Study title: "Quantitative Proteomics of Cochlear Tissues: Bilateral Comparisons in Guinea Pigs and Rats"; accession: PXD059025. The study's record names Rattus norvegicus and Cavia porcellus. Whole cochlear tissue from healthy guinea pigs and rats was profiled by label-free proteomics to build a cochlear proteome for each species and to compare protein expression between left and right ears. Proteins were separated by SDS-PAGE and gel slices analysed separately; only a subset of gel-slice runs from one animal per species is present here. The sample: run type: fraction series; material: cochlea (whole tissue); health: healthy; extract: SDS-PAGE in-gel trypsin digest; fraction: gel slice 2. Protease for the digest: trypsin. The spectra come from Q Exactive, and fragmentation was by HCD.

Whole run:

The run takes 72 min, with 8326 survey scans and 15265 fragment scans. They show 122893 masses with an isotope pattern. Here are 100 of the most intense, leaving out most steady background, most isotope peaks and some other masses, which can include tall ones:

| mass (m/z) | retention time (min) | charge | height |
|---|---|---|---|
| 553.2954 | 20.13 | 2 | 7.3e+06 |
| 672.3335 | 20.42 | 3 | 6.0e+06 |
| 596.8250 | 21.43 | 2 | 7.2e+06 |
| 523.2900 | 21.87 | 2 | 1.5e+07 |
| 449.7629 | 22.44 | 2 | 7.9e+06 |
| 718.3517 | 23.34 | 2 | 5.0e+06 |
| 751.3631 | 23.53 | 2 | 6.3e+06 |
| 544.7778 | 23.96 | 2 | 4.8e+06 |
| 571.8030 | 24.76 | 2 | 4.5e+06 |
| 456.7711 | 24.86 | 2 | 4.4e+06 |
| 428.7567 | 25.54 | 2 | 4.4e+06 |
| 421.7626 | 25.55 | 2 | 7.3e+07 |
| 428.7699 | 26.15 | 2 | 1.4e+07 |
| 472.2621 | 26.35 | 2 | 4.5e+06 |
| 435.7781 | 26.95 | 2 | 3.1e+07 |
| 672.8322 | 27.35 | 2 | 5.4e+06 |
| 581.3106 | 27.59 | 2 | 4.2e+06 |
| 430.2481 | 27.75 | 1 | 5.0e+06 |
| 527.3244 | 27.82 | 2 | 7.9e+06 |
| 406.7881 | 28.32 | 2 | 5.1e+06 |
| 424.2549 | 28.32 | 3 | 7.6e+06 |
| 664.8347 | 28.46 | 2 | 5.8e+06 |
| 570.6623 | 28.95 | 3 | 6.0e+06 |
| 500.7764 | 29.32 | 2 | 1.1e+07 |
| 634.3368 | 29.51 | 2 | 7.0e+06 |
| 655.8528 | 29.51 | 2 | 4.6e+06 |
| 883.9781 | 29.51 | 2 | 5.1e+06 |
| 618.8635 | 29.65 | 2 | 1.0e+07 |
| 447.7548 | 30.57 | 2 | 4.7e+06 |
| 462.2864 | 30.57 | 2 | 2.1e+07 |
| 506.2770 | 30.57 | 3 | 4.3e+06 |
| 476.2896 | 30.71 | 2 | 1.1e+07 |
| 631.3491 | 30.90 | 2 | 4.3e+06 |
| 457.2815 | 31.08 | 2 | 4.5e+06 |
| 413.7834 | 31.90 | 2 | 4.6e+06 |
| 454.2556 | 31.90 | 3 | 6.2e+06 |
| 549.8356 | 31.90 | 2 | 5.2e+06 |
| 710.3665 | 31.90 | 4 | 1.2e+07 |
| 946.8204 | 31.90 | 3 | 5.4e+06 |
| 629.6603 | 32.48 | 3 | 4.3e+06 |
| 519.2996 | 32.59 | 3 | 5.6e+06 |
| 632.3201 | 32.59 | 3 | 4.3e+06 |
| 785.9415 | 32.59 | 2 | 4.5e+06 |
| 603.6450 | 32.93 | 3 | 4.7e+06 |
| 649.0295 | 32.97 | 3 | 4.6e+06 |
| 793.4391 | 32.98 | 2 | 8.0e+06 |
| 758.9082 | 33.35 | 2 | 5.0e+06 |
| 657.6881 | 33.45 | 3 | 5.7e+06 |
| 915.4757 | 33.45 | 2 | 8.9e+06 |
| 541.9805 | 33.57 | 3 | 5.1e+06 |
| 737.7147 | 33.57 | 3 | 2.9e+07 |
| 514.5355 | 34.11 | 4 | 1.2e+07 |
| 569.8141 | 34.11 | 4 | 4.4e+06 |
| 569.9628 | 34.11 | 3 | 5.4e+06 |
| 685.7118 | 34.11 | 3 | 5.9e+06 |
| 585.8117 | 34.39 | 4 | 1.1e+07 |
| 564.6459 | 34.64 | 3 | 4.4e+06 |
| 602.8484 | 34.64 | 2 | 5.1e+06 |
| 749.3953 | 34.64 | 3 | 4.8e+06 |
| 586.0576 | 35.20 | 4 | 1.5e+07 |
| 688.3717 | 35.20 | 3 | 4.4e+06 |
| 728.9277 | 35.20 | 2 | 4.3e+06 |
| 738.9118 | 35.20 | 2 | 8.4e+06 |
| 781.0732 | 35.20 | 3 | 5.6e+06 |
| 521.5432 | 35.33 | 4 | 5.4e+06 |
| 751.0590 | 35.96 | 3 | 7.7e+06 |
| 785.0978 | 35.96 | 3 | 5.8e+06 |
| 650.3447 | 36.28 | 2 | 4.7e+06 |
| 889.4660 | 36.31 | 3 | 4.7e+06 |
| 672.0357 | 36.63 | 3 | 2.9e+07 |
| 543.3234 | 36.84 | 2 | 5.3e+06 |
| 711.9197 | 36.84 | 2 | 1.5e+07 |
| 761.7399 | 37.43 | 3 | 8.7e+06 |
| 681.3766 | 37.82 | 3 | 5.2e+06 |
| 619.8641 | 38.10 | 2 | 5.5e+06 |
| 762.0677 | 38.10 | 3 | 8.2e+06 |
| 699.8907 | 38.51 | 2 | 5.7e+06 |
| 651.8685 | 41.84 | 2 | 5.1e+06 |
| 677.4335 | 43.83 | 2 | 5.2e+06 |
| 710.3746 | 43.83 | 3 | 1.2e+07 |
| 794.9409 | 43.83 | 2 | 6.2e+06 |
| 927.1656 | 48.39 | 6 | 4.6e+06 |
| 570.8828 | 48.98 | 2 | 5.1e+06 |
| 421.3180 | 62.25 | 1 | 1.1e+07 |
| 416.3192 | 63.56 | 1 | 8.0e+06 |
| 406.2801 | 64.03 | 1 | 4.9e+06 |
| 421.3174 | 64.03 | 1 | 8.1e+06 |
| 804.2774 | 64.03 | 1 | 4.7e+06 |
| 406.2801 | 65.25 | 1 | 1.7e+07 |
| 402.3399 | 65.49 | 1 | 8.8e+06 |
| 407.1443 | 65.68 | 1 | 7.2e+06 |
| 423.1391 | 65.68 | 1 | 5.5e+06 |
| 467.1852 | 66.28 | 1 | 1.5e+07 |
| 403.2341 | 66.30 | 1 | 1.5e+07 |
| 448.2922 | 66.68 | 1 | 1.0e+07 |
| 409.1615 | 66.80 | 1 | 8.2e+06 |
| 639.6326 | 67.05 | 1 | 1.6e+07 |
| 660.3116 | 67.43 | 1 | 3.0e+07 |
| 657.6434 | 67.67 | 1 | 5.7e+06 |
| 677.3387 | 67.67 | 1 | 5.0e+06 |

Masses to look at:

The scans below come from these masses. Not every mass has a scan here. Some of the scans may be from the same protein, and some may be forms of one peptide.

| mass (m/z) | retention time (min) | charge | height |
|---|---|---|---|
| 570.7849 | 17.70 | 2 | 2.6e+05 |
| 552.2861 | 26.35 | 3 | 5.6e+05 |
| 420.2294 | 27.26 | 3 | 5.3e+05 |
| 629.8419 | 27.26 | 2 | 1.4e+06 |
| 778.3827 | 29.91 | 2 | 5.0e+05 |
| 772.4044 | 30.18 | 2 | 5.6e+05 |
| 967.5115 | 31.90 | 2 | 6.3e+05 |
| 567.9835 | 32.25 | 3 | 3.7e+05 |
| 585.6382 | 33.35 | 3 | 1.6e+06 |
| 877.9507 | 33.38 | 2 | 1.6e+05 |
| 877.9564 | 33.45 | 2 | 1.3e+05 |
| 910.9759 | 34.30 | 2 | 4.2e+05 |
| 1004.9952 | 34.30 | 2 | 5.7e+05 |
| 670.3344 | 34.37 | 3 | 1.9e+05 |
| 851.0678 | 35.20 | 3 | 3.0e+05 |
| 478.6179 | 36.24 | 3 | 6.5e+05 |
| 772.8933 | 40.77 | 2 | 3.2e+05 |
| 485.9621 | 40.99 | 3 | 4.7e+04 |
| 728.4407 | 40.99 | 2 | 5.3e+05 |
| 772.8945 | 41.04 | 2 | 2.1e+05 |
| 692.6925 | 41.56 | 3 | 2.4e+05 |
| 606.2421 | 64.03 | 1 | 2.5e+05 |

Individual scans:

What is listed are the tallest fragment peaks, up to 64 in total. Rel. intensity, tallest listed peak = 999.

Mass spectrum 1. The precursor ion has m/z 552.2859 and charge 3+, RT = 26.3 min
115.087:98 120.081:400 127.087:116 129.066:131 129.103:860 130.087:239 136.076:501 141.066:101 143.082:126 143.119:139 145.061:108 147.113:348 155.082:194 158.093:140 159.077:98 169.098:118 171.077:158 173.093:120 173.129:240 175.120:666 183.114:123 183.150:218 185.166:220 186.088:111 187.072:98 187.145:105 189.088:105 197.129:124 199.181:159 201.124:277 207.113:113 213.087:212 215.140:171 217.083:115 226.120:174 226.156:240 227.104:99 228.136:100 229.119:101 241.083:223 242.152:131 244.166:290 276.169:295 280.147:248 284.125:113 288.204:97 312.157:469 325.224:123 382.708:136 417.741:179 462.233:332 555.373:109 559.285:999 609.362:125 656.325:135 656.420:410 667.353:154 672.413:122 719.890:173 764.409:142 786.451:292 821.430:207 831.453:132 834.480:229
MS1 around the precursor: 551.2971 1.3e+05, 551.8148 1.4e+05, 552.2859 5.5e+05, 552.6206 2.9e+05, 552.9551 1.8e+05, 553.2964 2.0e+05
Assignments:
y1	175.120
y2	276.169
y4	462.233
y5	559.285
y5^2	280.147
y13^2	719.890
b2	217.083
b6	656.325
y1-NH3	158.093
a2	189.088
internal PGE	284.125
internal PKV	325.224
Call: TDDPKVPETLPGETR (0.90)

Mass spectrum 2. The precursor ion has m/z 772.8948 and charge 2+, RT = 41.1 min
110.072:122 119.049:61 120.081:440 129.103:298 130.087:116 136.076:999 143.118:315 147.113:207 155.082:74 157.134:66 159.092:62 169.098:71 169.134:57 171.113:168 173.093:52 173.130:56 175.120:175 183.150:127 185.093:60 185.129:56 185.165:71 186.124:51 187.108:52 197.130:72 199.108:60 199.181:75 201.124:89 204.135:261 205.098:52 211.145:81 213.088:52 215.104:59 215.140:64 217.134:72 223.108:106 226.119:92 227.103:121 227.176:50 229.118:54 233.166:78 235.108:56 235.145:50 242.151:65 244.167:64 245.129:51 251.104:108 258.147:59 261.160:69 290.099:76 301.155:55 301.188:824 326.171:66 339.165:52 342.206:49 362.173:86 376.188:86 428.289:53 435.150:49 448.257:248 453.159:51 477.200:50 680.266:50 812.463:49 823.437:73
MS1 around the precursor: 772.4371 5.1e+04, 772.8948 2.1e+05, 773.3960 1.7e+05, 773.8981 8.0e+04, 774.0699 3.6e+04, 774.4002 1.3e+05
Assignments:
y1	147.113
y2	204.135
y3	301.188
y4	448.257
y7	823.437
b2	171.113
y1-H2O	129.103
y1-NH3	130.087
y2-H2O	186.124
y2-NH3	187.108
a2	143.118
internal PG	155.082
internal DI-CO	201.124
internal DV	215.104
internal FP-CO	217.134
internal YS-CO	223.108
internal DI	229.118
internal IF-CO	233.166
internal FP	245.129
internal YS	251.104
internal IF	261.160
internal SSD	290.099
internal DVF	362.173
internal FDI	376.188
internal DVFD	477.200
imm F	120.081
imm Y	136.076
Call: GIYSSDVFDIFPGK (0.90)

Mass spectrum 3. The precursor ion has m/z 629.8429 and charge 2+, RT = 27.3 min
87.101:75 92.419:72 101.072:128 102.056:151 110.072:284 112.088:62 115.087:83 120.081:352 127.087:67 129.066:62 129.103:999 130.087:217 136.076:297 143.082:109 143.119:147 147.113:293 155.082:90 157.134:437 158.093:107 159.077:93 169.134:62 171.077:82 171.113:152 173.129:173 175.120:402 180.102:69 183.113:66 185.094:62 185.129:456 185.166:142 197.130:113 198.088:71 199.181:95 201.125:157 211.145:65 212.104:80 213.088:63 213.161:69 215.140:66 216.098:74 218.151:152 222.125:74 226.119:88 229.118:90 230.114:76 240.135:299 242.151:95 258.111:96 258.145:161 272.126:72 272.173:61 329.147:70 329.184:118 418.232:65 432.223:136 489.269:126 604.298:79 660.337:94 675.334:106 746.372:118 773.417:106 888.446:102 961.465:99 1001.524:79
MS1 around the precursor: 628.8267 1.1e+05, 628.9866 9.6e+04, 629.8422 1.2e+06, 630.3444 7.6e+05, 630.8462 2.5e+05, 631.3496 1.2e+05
Assignments:
y1	147.113
y2	218.151
y4	418.232
y5	489.269
y6	604.298
y7	675.334
y8	746.372
y11	961.465
b2	185.129
y1-H2O	129.103
y1-NH3	130.087
y2-NH3	201.125
y3-H2O	329.184
a2	157.134
internal GSA-H2O	198.088
internal SAA-H2O	212.104
internal GSA	216.098
internal SAA	230.114
internal LGS-H2O	240.135
internal ALG	242.151
internal AAD	258.111
internal LGS	258.145
internal AAE	272.126
internal AAAD	329.147
imm E	102.056
Call: LALGSAAADAAEAK (0.99)

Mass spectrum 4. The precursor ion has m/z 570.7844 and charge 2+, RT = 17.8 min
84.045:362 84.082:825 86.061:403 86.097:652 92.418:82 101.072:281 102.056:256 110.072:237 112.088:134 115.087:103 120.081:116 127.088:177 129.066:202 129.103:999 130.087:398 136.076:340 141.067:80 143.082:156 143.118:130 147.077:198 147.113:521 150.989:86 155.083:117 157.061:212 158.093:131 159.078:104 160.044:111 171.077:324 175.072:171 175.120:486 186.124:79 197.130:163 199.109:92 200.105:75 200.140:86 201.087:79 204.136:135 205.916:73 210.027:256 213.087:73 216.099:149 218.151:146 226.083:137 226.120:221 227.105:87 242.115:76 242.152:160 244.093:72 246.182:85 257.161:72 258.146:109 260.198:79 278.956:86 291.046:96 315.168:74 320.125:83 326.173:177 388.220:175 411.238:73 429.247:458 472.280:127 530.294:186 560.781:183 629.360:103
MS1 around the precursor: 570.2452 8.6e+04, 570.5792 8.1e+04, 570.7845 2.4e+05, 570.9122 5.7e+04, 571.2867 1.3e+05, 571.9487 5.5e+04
Assignments:
y1	147.113
y2	204.136
y4	429.247
y5	530.294
y6	629.360
b2	175.072
y1-H2O	129.103
y1-NH3	130.087
y2-H2O	186.124
y3-NH3	315.168
y4-H2O	411.238
b2-H2O	157.061
b3-H2O	244.093
a2	147.077
imm Q-NH3	84.045
imm K-NH3	84.082
imm Q	101.072
imm Y	136.076
Call: SSSSYVTPQGK (0.99)

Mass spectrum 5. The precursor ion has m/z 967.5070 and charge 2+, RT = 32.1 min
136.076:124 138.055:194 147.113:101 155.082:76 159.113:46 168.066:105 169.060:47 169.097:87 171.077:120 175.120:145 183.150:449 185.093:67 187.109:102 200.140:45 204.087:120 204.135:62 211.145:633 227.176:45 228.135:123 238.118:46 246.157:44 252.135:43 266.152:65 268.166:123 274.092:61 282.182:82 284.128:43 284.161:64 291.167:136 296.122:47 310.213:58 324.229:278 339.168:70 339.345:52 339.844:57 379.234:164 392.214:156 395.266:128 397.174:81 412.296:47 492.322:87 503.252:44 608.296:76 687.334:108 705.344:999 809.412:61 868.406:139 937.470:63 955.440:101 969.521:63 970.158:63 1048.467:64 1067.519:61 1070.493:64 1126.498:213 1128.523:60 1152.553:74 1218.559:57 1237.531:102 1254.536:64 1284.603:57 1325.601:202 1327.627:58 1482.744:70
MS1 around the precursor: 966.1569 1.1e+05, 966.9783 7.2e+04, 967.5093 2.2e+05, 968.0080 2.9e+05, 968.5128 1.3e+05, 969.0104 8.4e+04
Assignments:
y1	147.113
y2	204.135
y3	291.167
y4	392.214
y6	608.296
y7	705.344
y8	868.406
y9	955.440
y11	1126.498
y13	1325.601
b2	187.109
y5-H2O	503.252
y7-H2O	687.334
y12-NH3	1237.531
b2-H2O	169.097
b3-H2O	268.166
a2	159.113
internal SVP-H2O	266.152
internal SVP	284.161
internal VPL	310.213
internal PLI	324.229
internal PLIA	395.266
imm Y	136.076
Call: VSVPLIAQGNSYPSETSGK (0.99)

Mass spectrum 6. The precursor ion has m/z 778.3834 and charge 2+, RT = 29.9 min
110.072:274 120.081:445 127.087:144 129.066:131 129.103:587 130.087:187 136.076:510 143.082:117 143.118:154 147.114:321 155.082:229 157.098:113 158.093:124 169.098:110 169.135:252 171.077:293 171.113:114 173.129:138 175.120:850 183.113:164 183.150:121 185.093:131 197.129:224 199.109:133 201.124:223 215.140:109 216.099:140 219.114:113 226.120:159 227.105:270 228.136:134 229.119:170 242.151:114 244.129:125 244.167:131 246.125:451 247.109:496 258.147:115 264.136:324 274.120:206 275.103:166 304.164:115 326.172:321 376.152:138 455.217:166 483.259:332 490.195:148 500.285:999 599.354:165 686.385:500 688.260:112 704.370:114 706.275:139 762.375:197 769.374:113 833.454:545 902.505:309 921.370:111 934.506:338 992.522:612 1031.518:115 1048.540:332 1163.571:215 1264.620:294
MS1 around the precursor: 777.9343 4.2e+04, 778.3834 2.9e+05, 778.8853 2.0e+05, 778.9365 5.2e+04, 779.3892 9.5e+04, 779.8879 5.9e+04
Assignments:
y1	175.120
y2	304.164
y4	500.285
y5	599.354
y6	686.385
y7	833.454
y8	934.506
y9	1048.540
y10	1163.571
y11	1264.620
y1-NH3	158.093
y4-NH3	483.259
y9-NH3	1031.518
b2-H2O	274.120
b2-NH3	275.103
b3-NH3	376.152
b4-H2O	490.195
b6-NH3	706.275
a2	264.136
p-H2O^2	769.374
internal VP-CO	169.135
internal VP	197.129
internal VE-CO	201.124
internal NT	216.099
internal VE	229.119
internal PVE	326.172
imm F	120.081
imm Y	136.076
Call: QYTDNTFSVPVER (0.99)

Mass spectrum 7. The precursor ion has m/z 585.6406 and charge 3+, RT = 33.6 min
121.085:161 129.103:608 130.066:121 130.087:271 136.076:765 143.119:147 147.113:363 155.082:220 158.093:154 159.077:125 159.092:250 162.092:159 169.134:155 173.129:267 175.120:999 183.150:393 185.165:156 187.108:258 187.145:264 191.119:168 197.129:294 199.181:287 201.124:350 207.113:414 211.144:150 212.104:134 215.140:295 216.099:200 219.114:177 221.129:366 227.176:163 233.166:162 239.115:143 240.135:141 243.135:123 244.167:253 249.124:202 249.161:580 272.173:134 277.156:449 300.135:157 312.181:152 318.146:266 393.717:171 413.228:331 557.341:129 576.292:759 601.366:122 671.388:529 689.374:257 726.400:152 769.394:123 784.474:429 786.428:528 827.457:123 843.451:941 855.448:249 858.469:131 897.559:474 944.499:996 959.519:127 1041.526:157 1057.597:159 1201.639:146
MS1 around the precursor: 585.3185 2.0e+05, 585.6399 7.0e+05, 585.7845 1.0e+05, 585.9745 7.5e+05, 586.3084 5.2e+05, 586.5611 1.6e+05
Assignments:
y1	175.120
y2	312.181
y3	413.228
y4	576.292
y5	689.374
y6	786.428
y6^2	393.717
y7	843.451
y8	944.499
y11	1201.639
y1-NH3	158.093
b3-H2O	318.146
internal AGS	216.099
imm Y	136.076
Call: FSTFAGSITGPIYTHR (0.99)

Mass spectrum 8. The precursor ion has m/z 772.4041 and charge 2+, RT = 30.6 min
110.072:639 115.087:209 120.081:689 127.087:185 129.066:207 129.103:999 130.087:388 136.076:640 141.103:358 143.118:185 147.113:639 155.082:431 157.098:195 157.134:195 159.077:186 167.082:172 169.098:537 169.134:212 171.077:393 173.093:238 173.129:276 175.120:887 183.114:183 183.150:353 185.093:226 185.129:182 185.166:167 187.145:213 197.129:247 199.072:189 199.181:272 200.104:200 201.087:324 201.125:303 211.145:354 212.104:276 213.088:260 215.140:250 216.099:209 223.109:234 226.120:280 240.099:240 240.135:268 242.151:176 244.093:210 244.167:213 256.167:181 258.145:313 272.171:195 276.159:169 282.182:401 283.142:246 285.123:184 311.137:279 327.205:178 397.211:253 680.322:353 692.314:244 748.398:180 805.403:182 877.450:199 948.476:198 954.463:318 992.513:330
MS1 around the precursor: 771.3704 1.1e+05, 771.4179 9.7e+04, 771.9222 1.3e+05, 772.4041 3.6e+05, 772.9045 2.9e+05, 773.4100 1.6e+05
Assignments:
y1	147.113
y2	276.159
y6	692.314
y7	805.403
b2	211.145
b3	282.182
y1-H2O	129.103
y1-NH3	130.087
y2-H2O	258.145
a2	183.150
Call: IPAIDQTITEADEK (0.90)

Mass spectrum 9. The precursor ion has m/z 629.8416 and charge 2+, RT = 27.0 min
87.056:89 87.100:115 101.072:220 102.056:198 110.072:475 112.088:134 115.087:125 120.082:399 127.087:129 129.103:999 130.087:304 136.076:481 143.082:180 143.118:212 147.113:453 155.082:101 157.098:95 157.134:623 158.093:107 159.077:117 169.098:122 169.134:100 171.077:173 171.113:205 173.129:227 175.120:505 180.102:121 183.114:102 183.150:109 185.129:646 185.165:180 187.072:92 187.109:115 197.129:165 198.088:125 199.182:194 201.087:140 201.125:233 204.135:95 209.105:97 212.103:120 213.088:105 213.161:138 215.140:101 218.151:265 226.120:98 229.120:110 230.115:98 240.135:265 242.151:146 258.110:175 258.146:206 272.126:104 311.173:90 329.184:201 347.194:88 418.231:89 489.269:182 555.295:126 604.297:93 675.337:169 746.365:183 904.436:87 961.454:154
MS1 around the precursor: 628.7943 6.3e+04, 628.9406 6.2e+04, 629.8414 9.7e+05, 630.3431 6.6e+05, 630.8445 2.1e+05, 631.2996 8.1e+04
Same precursor as scan 3 and at about the same time. Recurring here: that scan's y1, y2, y4, y5, y6, y7, y8 and y11.
Assignments:
y1	147.113
y2	218.151
y3	347.194
y4	418.231
y5	489.269
y6	604.297
y7	675.337
y8	746.365
y10	904.436
y11	961.454
b2	185.129
y1-H2O	129.103
y1-NH3	130.087
y2-NH3	201.125
y3-H2O	329.184
a2	157.134
internal SAA-H2O	212.103
internal SAA	230.115
internal LGS-H2O	240.135
internal ALG	242.151
internal AAD	258.110
internal LGS	258.146
internal AAE	272.126
imm E	102.056
Call: LALGSAAADAAEAK (0.99)

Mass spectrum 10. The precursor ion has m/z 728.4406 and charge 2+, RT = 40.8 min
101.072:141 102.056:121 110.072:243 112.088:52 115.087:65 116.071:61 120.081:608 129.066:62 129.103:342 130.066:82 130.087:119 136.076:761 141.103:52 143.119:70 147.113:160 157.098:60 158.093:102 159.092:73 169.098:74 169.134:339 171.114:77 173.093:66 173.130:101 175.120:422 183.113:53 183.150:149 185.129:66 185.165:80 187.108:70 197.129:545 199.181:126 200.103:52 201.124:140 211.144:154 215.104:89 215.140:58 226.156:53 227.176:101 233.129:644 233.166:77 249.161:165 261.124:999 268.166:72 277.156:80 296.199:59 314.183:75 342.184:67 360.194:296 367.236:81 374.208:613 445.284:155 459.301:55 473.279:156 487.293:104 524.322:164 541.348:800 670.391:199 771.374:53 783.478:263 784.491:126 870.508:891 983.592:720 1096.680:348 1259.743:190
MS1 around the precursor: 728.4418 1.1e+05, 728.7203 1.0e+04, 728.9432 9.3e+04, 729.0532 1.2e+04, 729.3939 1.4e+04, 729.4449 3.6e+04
Assignments:
y1	175.120
y5	541.348
y6	670.391
y7	783.478
y8	870.508
y9	983.592
y10	1096.680
y11	1259.743
b2	197.129
b3	360.194
b4	473.279
y1-NH3	158.093
y3-NH3	314.183
y5-NH3	524.322
b3-H2O	342.184
a2	169.134
a4	445.284
internal GV-CO	129.103
internal IG-CO	143.119
internal GV	157.098
internal IG	171.114
internal LS-CO	173.130
internal LS-H2O	183.113
internal PI-CO	183.150
internal LL-CO	199.181
internal LS	201.124
internal PI	211.144
internal LL	227.176
internal PY-CO	233.129
internal YL-CO	249.161
internal PY	261.124
internal PIG	268.166
internal YL	277.156
internal PIGV	367.236
internal PYL	374.208
internal PYLL	487.293
imm E	102.056
imm R-NH3	112.088
imm Y	136.076
Call: VPYLLSIEPIGVR (0.99)

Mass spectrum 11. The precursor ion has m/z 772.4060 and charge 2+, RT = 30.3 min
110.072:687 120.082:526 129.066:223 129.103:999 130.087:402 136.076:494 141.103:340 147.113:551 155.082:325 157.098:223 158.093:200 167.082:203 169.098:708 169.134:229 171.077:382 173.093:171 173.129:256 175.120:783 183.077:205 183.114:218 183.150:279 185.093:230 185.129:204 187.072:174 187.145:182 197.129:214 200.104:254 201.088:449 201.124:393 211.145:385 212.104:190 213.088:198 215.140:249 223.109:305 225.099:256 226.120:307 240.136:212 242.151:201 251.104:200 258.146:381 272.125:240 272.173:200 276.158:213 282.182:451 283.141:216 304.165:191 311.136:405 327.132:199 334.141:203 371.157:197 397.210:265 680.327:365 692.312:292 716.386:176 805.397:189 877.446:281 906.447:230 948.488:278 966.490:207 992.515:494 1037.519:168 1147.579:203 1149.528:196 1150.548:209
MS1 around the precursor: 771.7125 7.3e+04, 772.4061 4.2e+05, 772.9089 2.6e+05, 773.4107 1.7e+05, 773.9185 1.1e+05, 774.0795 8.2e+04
The same precursor as scan 8 and at about the same time. The peaks in common include scan 8's b2, b3, y1, y2, y6 and y7.
Assignments:
y1	147.113
y2	276.158
y6	692.312
y7	805.397
y8	906.447
y10	1149.528
b2	211.145
b3	282.182
y1-H2O	129.103
y1-NH3	130.087
y2-H2O	258.146
a2	183.150
Call: IPAIDQTITEADEK (0.99)

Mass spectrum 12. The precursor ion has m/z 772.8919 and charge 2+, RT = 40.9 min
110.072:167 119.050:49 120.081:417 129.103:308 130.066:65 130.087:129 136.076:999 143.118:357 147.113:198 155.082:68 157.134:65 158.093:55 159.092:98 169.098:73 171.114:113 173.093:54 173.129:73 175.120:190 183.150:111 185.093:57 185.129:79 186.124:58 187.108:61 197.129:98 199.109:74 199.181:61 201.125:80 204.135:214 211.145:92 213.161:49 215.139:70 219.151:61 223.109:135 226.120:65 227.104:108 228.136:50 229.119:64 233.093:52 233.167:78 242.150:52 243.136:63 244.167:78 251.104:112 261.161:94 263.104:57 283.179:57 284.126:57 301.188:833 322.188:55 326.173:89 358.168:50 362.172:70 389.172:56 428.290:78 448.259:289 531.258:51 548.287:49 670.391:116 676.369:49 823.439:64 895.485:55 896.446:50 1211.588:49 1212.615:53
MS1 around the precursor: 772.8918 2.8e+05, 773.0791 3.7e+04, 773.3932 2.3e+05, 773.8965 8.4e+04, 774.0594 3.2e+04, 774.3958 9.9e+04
The same precursor as scan 2 and at about the same time. The peaks in common include that scan's b2, y1, y2, y3, y4 and y7.
Assignments:
y1	147.113
y2	204.135
y3	301.188
y4	448.259
y6	676.369
y7	823.439
b2	171.114
y1-H2O	129.103
y1-NH3	130.087
y2-H2O	186.124
y2-NH3	187.108
y3-H2O	283.179
a2	143.118
internal PG	155.082
internal DI-CO	201.125
internal YS-CO	223.109
internal DI	229.119
internal YS-H2O	233.093
internal IF-CO	233.167
internal YS	251.104
internal IF	261.161
internal FD	263.104
internal DVF	362.172
imm F	120.081
imm Y	136.076
Call: GIYSSDVFDIFPGK (0.99)

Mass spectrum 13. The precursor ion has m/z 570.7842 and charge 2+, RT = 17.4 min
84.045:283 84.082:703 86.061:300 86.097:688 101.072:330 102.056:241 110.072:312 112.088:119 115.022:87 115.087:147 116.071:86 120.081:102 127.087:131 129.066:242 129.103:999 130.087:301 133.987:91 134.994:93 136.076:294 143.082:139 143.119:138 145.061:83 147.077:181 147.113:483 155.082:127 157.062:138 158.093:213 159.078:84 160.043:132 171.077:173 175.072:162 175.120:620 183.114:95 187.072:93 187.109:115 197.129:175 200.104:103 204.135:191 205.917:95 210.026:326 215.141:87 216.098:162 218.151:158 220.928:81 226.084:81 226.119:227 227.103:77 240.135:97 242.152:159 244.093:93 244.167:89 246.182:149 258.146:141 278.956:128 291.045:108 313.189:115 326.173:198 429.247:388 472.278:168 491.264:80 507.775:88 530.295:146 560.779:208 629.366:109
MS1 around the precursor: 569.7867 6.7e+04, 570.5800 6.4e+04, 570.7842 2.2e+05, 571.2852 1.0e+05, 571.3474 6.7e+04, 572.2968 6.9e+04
Same precursor as scan 4 and at about the same time. Shared peaks include that scan's b2, y1, y2, y4, y5 and y6.
Assignments:
y1	147.113
y2	204.135
y4	429.247
y5	530.295
y6	629.366
b2	175.072
y1-H2O	129.103
y1-NH3	130.087
y2-NH3	187.109
b2-H2O	157.062
b3-H2O	244.093
a2	147.077
imm Q-NH3	84.045
imm K-NH3	84.082
imm Q	101.072
imm Y	136.076
Call: SSSSYVTPQGK (0.99)

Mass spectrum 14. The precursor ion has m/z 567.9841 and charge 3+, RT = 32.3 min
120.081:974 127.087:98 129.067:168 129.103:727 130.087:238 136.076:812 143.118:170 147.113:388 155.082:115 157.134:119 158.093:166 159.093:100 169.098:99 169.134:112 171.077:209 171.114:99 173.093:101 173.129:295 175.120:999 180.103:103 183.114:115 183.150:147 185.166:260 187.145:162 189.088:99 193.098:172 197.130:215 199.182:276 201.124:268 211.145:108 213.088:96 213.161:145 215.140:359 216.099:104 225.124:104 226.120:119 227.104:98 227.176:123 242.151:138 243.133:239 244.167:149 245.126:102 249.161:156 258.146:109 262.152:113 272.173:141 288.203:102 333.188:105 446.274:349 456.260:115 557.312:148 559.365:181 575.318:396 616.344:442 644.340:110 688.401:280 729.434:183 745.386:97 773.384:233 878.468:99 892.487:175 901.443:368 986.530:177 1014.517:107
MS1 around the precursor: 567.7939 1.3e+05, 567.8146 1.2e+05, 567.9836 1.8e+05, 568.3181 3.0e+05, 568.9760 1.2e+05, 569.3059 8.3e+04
Assignments:
y1	175.120
y2	262.152
y3	333.188
y4	446.274
y5	575.318
y6	688.401
b4	456.260
b6	644.340
b7	773.384
b8	901.443
y1-NH3	158.093
y2-NH3	245.126
y5-H2O	557.312
a6	616.344
a7	745.386
Call: ARVESTEQLIEIASR (0.99)

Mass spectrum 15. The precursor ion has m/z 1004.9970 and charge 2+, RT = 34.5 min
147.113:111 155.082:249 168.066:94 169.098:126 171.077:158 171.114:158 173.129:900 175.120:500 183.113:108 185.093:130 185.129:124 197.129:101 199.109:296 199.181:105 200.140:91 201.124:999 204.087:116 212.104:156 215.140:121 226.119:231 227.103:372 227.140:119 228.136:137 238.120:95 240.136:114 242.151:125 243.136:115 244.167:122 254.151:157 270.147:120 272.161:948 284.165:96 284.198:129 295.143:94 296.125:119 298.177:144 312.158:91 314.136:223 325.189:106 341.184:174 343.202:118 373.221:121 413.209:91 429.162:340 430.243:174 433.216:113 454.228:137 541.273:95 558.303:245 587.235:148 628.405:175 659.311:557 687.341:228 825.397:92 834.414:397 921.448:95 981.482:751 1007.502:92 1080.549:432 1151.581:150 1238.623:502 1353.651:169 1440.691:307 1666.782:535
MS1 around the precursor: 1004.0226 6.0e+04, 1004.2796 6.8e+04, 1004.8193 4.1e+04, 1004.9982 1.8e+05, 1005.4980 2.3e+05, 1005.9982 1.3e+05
Assignments:
y1	175.120
y3	373.221
y4	430.243
y5	558.303
y6	687.341
y7	834.414
y8	981.482
y9	1080.549
y10	1151.581
y11	1238.623
y12	1353.651
y13	1440.691
y15	1666.782
b2	201.124
b3	272.161
b4	343.202
y5-NH3	541.273
b2-H2O	183.113
b3-H2O	254.151
b4-H2O	325.189
a2	173.129
a3	244.167
internal GP	155.082
internal AP	169.098
internal AV	171.114
internal LA	185.129
internal PT	199.109
internal PE	227.103
internal AAP	240.136
internal FF	295.143
internal PES-H2O	296.125
internal PES	314.136
internal PESD	429.162
internal PESDSA	587.235
Call: SLAAPESDSAVFFEQGPTR (0.99)

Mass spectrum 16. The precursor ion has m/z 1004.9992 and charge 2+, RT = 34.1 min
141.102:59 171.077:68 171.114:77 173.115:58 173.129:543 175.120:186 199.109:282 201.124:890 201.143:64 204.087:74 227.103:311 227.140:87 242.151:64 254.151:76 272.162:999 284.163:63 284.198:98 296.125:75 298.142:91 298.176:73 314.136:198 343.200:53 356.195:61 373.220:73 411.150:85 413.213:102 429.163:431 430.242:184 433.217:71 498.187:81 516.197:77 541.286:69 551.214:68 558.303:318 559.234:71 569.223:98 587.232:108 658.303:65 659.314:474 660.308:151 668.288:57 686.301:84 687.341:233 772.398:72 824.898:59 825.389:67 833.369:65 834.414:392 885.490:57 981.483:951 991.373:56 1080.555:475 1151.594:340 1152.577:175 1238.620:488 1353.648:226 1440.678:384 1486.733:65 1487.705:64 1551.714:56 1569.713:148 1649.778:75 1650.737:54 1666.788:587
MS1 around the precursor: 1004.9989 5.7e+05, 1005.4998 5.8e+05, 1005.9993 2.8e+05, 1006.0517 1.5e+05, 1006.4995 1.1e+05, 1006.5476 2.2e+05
The same precursor as scan 15 and at about the same time. Shared peaks include that scan's y7, y8, y9, y10, y11, y12, y13 and y15.
Assignments:
y1	175.120
y3	373.220
y4	430.242
y5	558.303
y6	687.341
y7	834.414
y8	981.483
y9	1080.555
y10	1151.594
y11	1238.620
y12	1353.648
y13	1440.678
y14	1569.713
y15	1666.788
b2	201.124
b3	272.162
b4	343.200
y3-NH3	356.195
y4-NH3	413.213
y14-H2O	1551.714
b3-H2O	254.151
a2	173.129
internal AV	171.114
internal PT	199.109
internal PE	227.103
internal PES-H2O	296.125
internal APE	298.142
internal PES	314.136
internal PESD	429.163
internal PESDS	516.197
internal PESDSA	587.232
Call: SLAAPESDSAVFFEQGPTR (0.99)

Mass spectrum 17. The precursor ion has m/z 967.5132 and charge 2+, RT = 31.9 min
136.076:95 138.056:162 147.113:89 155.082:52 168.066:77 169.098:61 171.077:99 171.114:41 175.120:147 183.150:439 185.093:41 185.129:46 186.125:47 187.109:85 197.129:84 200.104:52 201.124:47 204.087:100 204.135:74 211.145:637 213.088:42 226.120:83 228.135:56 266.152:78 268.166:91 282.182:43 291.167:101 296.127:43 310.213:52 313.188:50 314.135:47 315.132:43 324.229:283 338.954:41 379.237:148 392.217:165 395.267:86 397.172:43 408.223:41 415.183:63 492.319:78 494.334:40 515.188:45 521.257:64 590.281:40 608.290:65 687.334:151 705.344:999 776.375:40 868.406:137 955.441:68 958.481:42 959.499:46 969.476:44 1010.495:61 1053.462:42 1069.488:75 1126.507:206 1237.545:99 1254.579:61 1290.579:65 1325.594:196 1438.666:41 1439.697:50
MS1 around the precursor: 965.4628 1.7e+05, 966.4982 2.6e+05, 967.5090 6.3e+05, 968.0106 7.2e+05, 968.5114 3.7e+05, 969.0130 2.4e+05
Same precursor as scan 5 and at about the same time. Recurring here: that scan's y3, y4, y6, y7, y8, y9, y11 and y13.
Assignments:
y1	147.113
y2	204.135
y3	291.167
y4	392.217
y5	521.257
y6	608.290
y7	705.344
y8	868.406
y9	955.441
y10	1069.488
y11	1126.507
y12	1254.579
y13	1325.594
y14	1438.666
y15^2	776.375
b2	187.109
y2-H2O	186.125
y6-H2O	590.281
y7-H2O	687.334
y12-NH3	1237.545
b2-H2O	169.098
b3-H2O	268.166
p-H2O^2	958.481
internal PL-CO	183.150
internal PS	185.093
internal IA	185.129
internal VP	197.129
internal AQ	200.104
internal PL	211.145
internal PSE-H2O	296.127
internal VPL	310.213
internal IAQ	313.188
internal PSE	314.135
internal PLI	324.229
internal PLIA	395.267
internal PSET	415.183
imm Y	136.076
Call: VSVPLIAQGNSYPSETSGK (0.99)

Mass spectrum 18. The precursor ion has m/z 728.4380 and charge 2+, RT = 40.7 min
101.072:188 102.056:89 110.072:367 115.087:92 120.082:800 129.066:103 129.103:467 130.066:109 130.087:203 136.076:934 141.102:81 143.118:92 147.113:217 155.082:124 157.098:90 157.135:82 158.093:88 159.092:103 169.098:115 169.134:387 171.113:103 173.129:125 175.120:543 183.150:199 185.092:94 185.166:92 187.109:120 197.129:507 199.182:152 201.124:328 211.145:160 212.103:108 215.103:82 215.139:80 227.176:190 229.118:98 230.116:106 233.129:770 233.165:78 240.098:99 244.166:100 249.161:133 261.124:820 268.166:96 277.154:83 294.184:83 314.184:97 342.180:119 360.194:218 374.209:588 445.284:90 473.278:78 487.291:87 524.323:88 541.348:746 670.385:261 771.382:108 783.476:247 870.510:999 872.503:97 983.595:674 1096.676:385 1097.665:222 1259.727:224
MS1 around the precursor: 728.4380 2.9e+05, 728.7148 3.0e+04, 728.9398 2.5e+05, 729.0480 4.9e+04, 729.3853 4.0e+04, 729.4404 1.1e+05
The same precursor as scan 10 and at about the same time. The peaks in common include scan 10's b4, y1, y5, y6, y7, y8, y9 and y10.
Assignments:
y1	175.120
y5	541.348
y6	670.385
y7	783.476
y8	870.510
y9	983.595
y10	1096.676
b2	197.129
b3	360.194
b4	473.278
y1-NH3	158.093
y3-NH3	314.184
y5-NH3	524.323
b3-H2O	342.180
a2	169.134
a4	445.284
internal GV-CO	129.103
internal IG-CO	143.118
internal GV	157.098
internal IG	171.113
internal LS-CO	173.129
internal PI-CO	183.150
internal LL-CO	199.182
internal LS	201.124
internal PI	211.145
internal LL	227.176
internal PY-CO	233.129
internal YL-CO	249.161
internal PY	261.124
internal PIG	268.166
internal YL	277.154
internal PYL	374.209
internal PYLL	487.291
imm E	102.056
imm Y	136.076
Call: VPYLLSIEPIGVR (0.99)

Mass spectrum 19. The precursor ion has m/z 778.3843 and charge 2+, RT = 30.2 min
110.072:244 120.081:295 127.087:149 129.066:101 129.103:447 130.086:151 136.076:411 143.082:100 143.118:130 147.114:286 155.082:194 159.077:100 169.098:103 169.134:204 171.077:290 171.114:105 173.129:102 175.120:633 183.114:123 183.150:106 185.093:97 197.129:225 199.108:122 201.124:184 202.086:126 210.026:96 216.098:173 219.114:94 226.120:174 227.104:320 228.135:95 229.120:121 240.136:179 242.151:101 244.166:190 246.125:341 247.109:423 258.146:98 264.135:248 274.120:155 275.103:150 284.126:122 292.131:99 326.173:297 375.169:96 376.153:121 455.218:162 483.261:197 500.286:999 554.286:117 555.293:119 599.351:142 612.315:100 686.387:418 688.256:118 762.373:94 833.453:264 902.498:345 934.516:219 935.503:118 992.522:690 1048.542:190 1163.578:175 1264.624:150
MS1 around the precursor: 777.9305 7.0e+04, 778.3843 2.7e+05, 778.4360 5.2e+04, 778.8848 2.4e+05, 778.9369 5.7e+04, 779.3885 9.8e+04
The same precursor as scan 6 and at about the same time. Shared peaks include that scan's y1, y4, y5, y6, y7, y9, y10 and y11.
Assignments:
y1	175.120
y4	500.286
y5	599.351
y6	686.387
y7	833.453
y9	1048.542
y10	1163.578
y11	1264.624
b2	292.131
y4-NH3	483.261
b2-H2O	274.120
b2-NH3	275.103
b3-H2O	375.169
b3-NH3	376.153
a2	264.135
internal PVE	326.173
imm F	120.081
imm Y	136.076
Call: QYTDNTFSVPVER (0.99)

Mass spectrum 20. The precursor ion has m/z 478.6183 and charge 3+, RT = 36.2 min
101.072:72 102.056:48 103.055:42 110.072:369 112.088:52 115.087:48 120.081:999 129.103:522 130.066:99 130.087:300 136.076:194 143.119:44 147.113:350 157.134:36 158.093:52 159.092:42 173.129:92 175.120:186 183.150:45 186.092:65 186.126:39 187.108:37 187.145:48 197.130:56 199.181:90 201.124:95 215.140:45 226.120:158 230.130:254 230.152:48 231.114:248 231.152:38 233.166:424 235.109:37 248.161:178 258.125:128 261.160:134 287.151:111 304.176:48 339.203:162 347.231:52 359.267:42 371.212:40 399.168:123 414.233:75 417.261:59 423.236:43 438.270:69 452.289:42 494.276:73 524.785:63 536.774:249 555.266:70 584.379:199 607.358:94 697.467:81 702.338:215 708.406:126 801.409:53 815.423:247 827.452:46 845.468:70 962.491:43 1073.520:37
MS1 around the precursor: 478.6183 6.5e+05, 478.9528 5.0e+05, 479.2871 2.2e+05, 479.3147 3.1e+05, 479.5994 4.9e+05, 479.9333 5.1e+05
Assignments:
y1	175.120
y3	423.236
y4	494.276
y5	607.358
y6	708.406
y7	845.468
y1-NH3	158.093
y2-H2O	304.176
y7-H2O	827.452
y7-H2O^2	414.233
imm H	110.072
imm R-NH3	112.088
imm F	120.081
Call: KFSLLHTLATFR (0.99)

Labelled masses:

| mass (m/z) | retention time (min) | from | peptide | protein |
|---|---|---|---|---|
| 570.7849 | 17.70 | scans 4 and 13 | SSSSYVTPQGK | Ceruloplasmin (A0A286XCE4) |
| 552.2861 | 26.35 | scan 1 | TDDPKVPETLPGETR | Ceruloplasmin (A0A286XCE4) |
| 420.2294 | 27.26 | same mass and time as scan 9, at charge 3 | LALGSAAADAAEAK | LAMC1 |
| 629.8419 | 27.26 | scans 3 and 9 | LALGSAAADAAEAK | LAMC1 |
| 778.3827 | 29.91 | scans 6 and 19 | QYTDNTFSVPVER | Ceruloplasmin (A0A286XCE4) |
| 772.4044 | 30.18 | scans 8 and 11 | IPAIDQTITEADEK | LAMC1 |
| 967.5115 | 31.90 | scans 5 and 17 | VSVPLIAQGNSYPSETSGK | LAMC1 |
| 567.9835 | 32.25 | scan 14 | ARVESTEQLIEIASR | LAMC1 |
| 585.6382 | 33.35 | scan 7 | FSTFAGSITGPIYTHR | Nefm |
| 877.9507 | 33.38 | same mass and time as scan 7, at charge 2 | FSTFAGSITGPIYTHR | Nefm |
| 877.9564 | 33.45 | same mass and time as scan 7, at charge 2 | FSTFAGSITGPIYTHR | Nefm |
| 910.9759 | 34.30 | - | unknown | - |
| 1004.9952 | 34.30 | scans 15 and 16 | SLAAPESDSAVFFEQGPTR | Ceruloplasmin (A0A286XCE4) |
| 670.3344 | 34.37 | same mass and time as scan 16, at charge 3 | SLAAPESDSAVFFEQGPTR | Ceruloplasmin (A0A286XCE4) |
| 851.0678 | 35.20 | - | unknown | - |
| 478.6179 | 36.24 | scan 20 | KFSLLHTLATFR | PHEX |
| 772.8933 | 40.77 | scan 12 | GIYSSDVFDIFPGK | Ceruloplasmin (A0A286XCE4) |
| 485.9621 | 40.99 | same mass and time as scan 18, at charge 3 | VPYLLSIEPIGVR | Ceruloplasmin (A0A286XCE4) |
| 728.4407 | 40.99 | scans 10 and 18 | VPYLLSIEPIGVR | Ceruloplasmin (A0A286XCE4) |
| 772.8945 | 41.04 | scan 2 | GIYSSDVFDIFPGK | Ceruloplasmin (A0A286XCE4) |
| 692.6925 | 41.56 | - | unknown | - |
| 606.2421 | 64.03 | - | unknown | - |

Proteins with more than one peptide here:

- Scans 1, 2, 4, 6, 10, 12, 13, 15, 16, 18 and 19: 6 peptides of Ceruloplasmin (CP, A0A286XCE4, Cavia porcellus). These scans cover residues 397-415, 469-481, 504-514, 785-797, 840-854 and 1008-1021 of its 1097 residues.
- Scans 3, 5, 8, 9, 11, 14 and 17: 4 peptides of Laminin subunit gamma-1 (LAMC1, H0VBS9, Cavia porcellus). These scans cover residues 552-570, 1084-1098, 1339-1352 and 1358-1371 of its 1557 residues.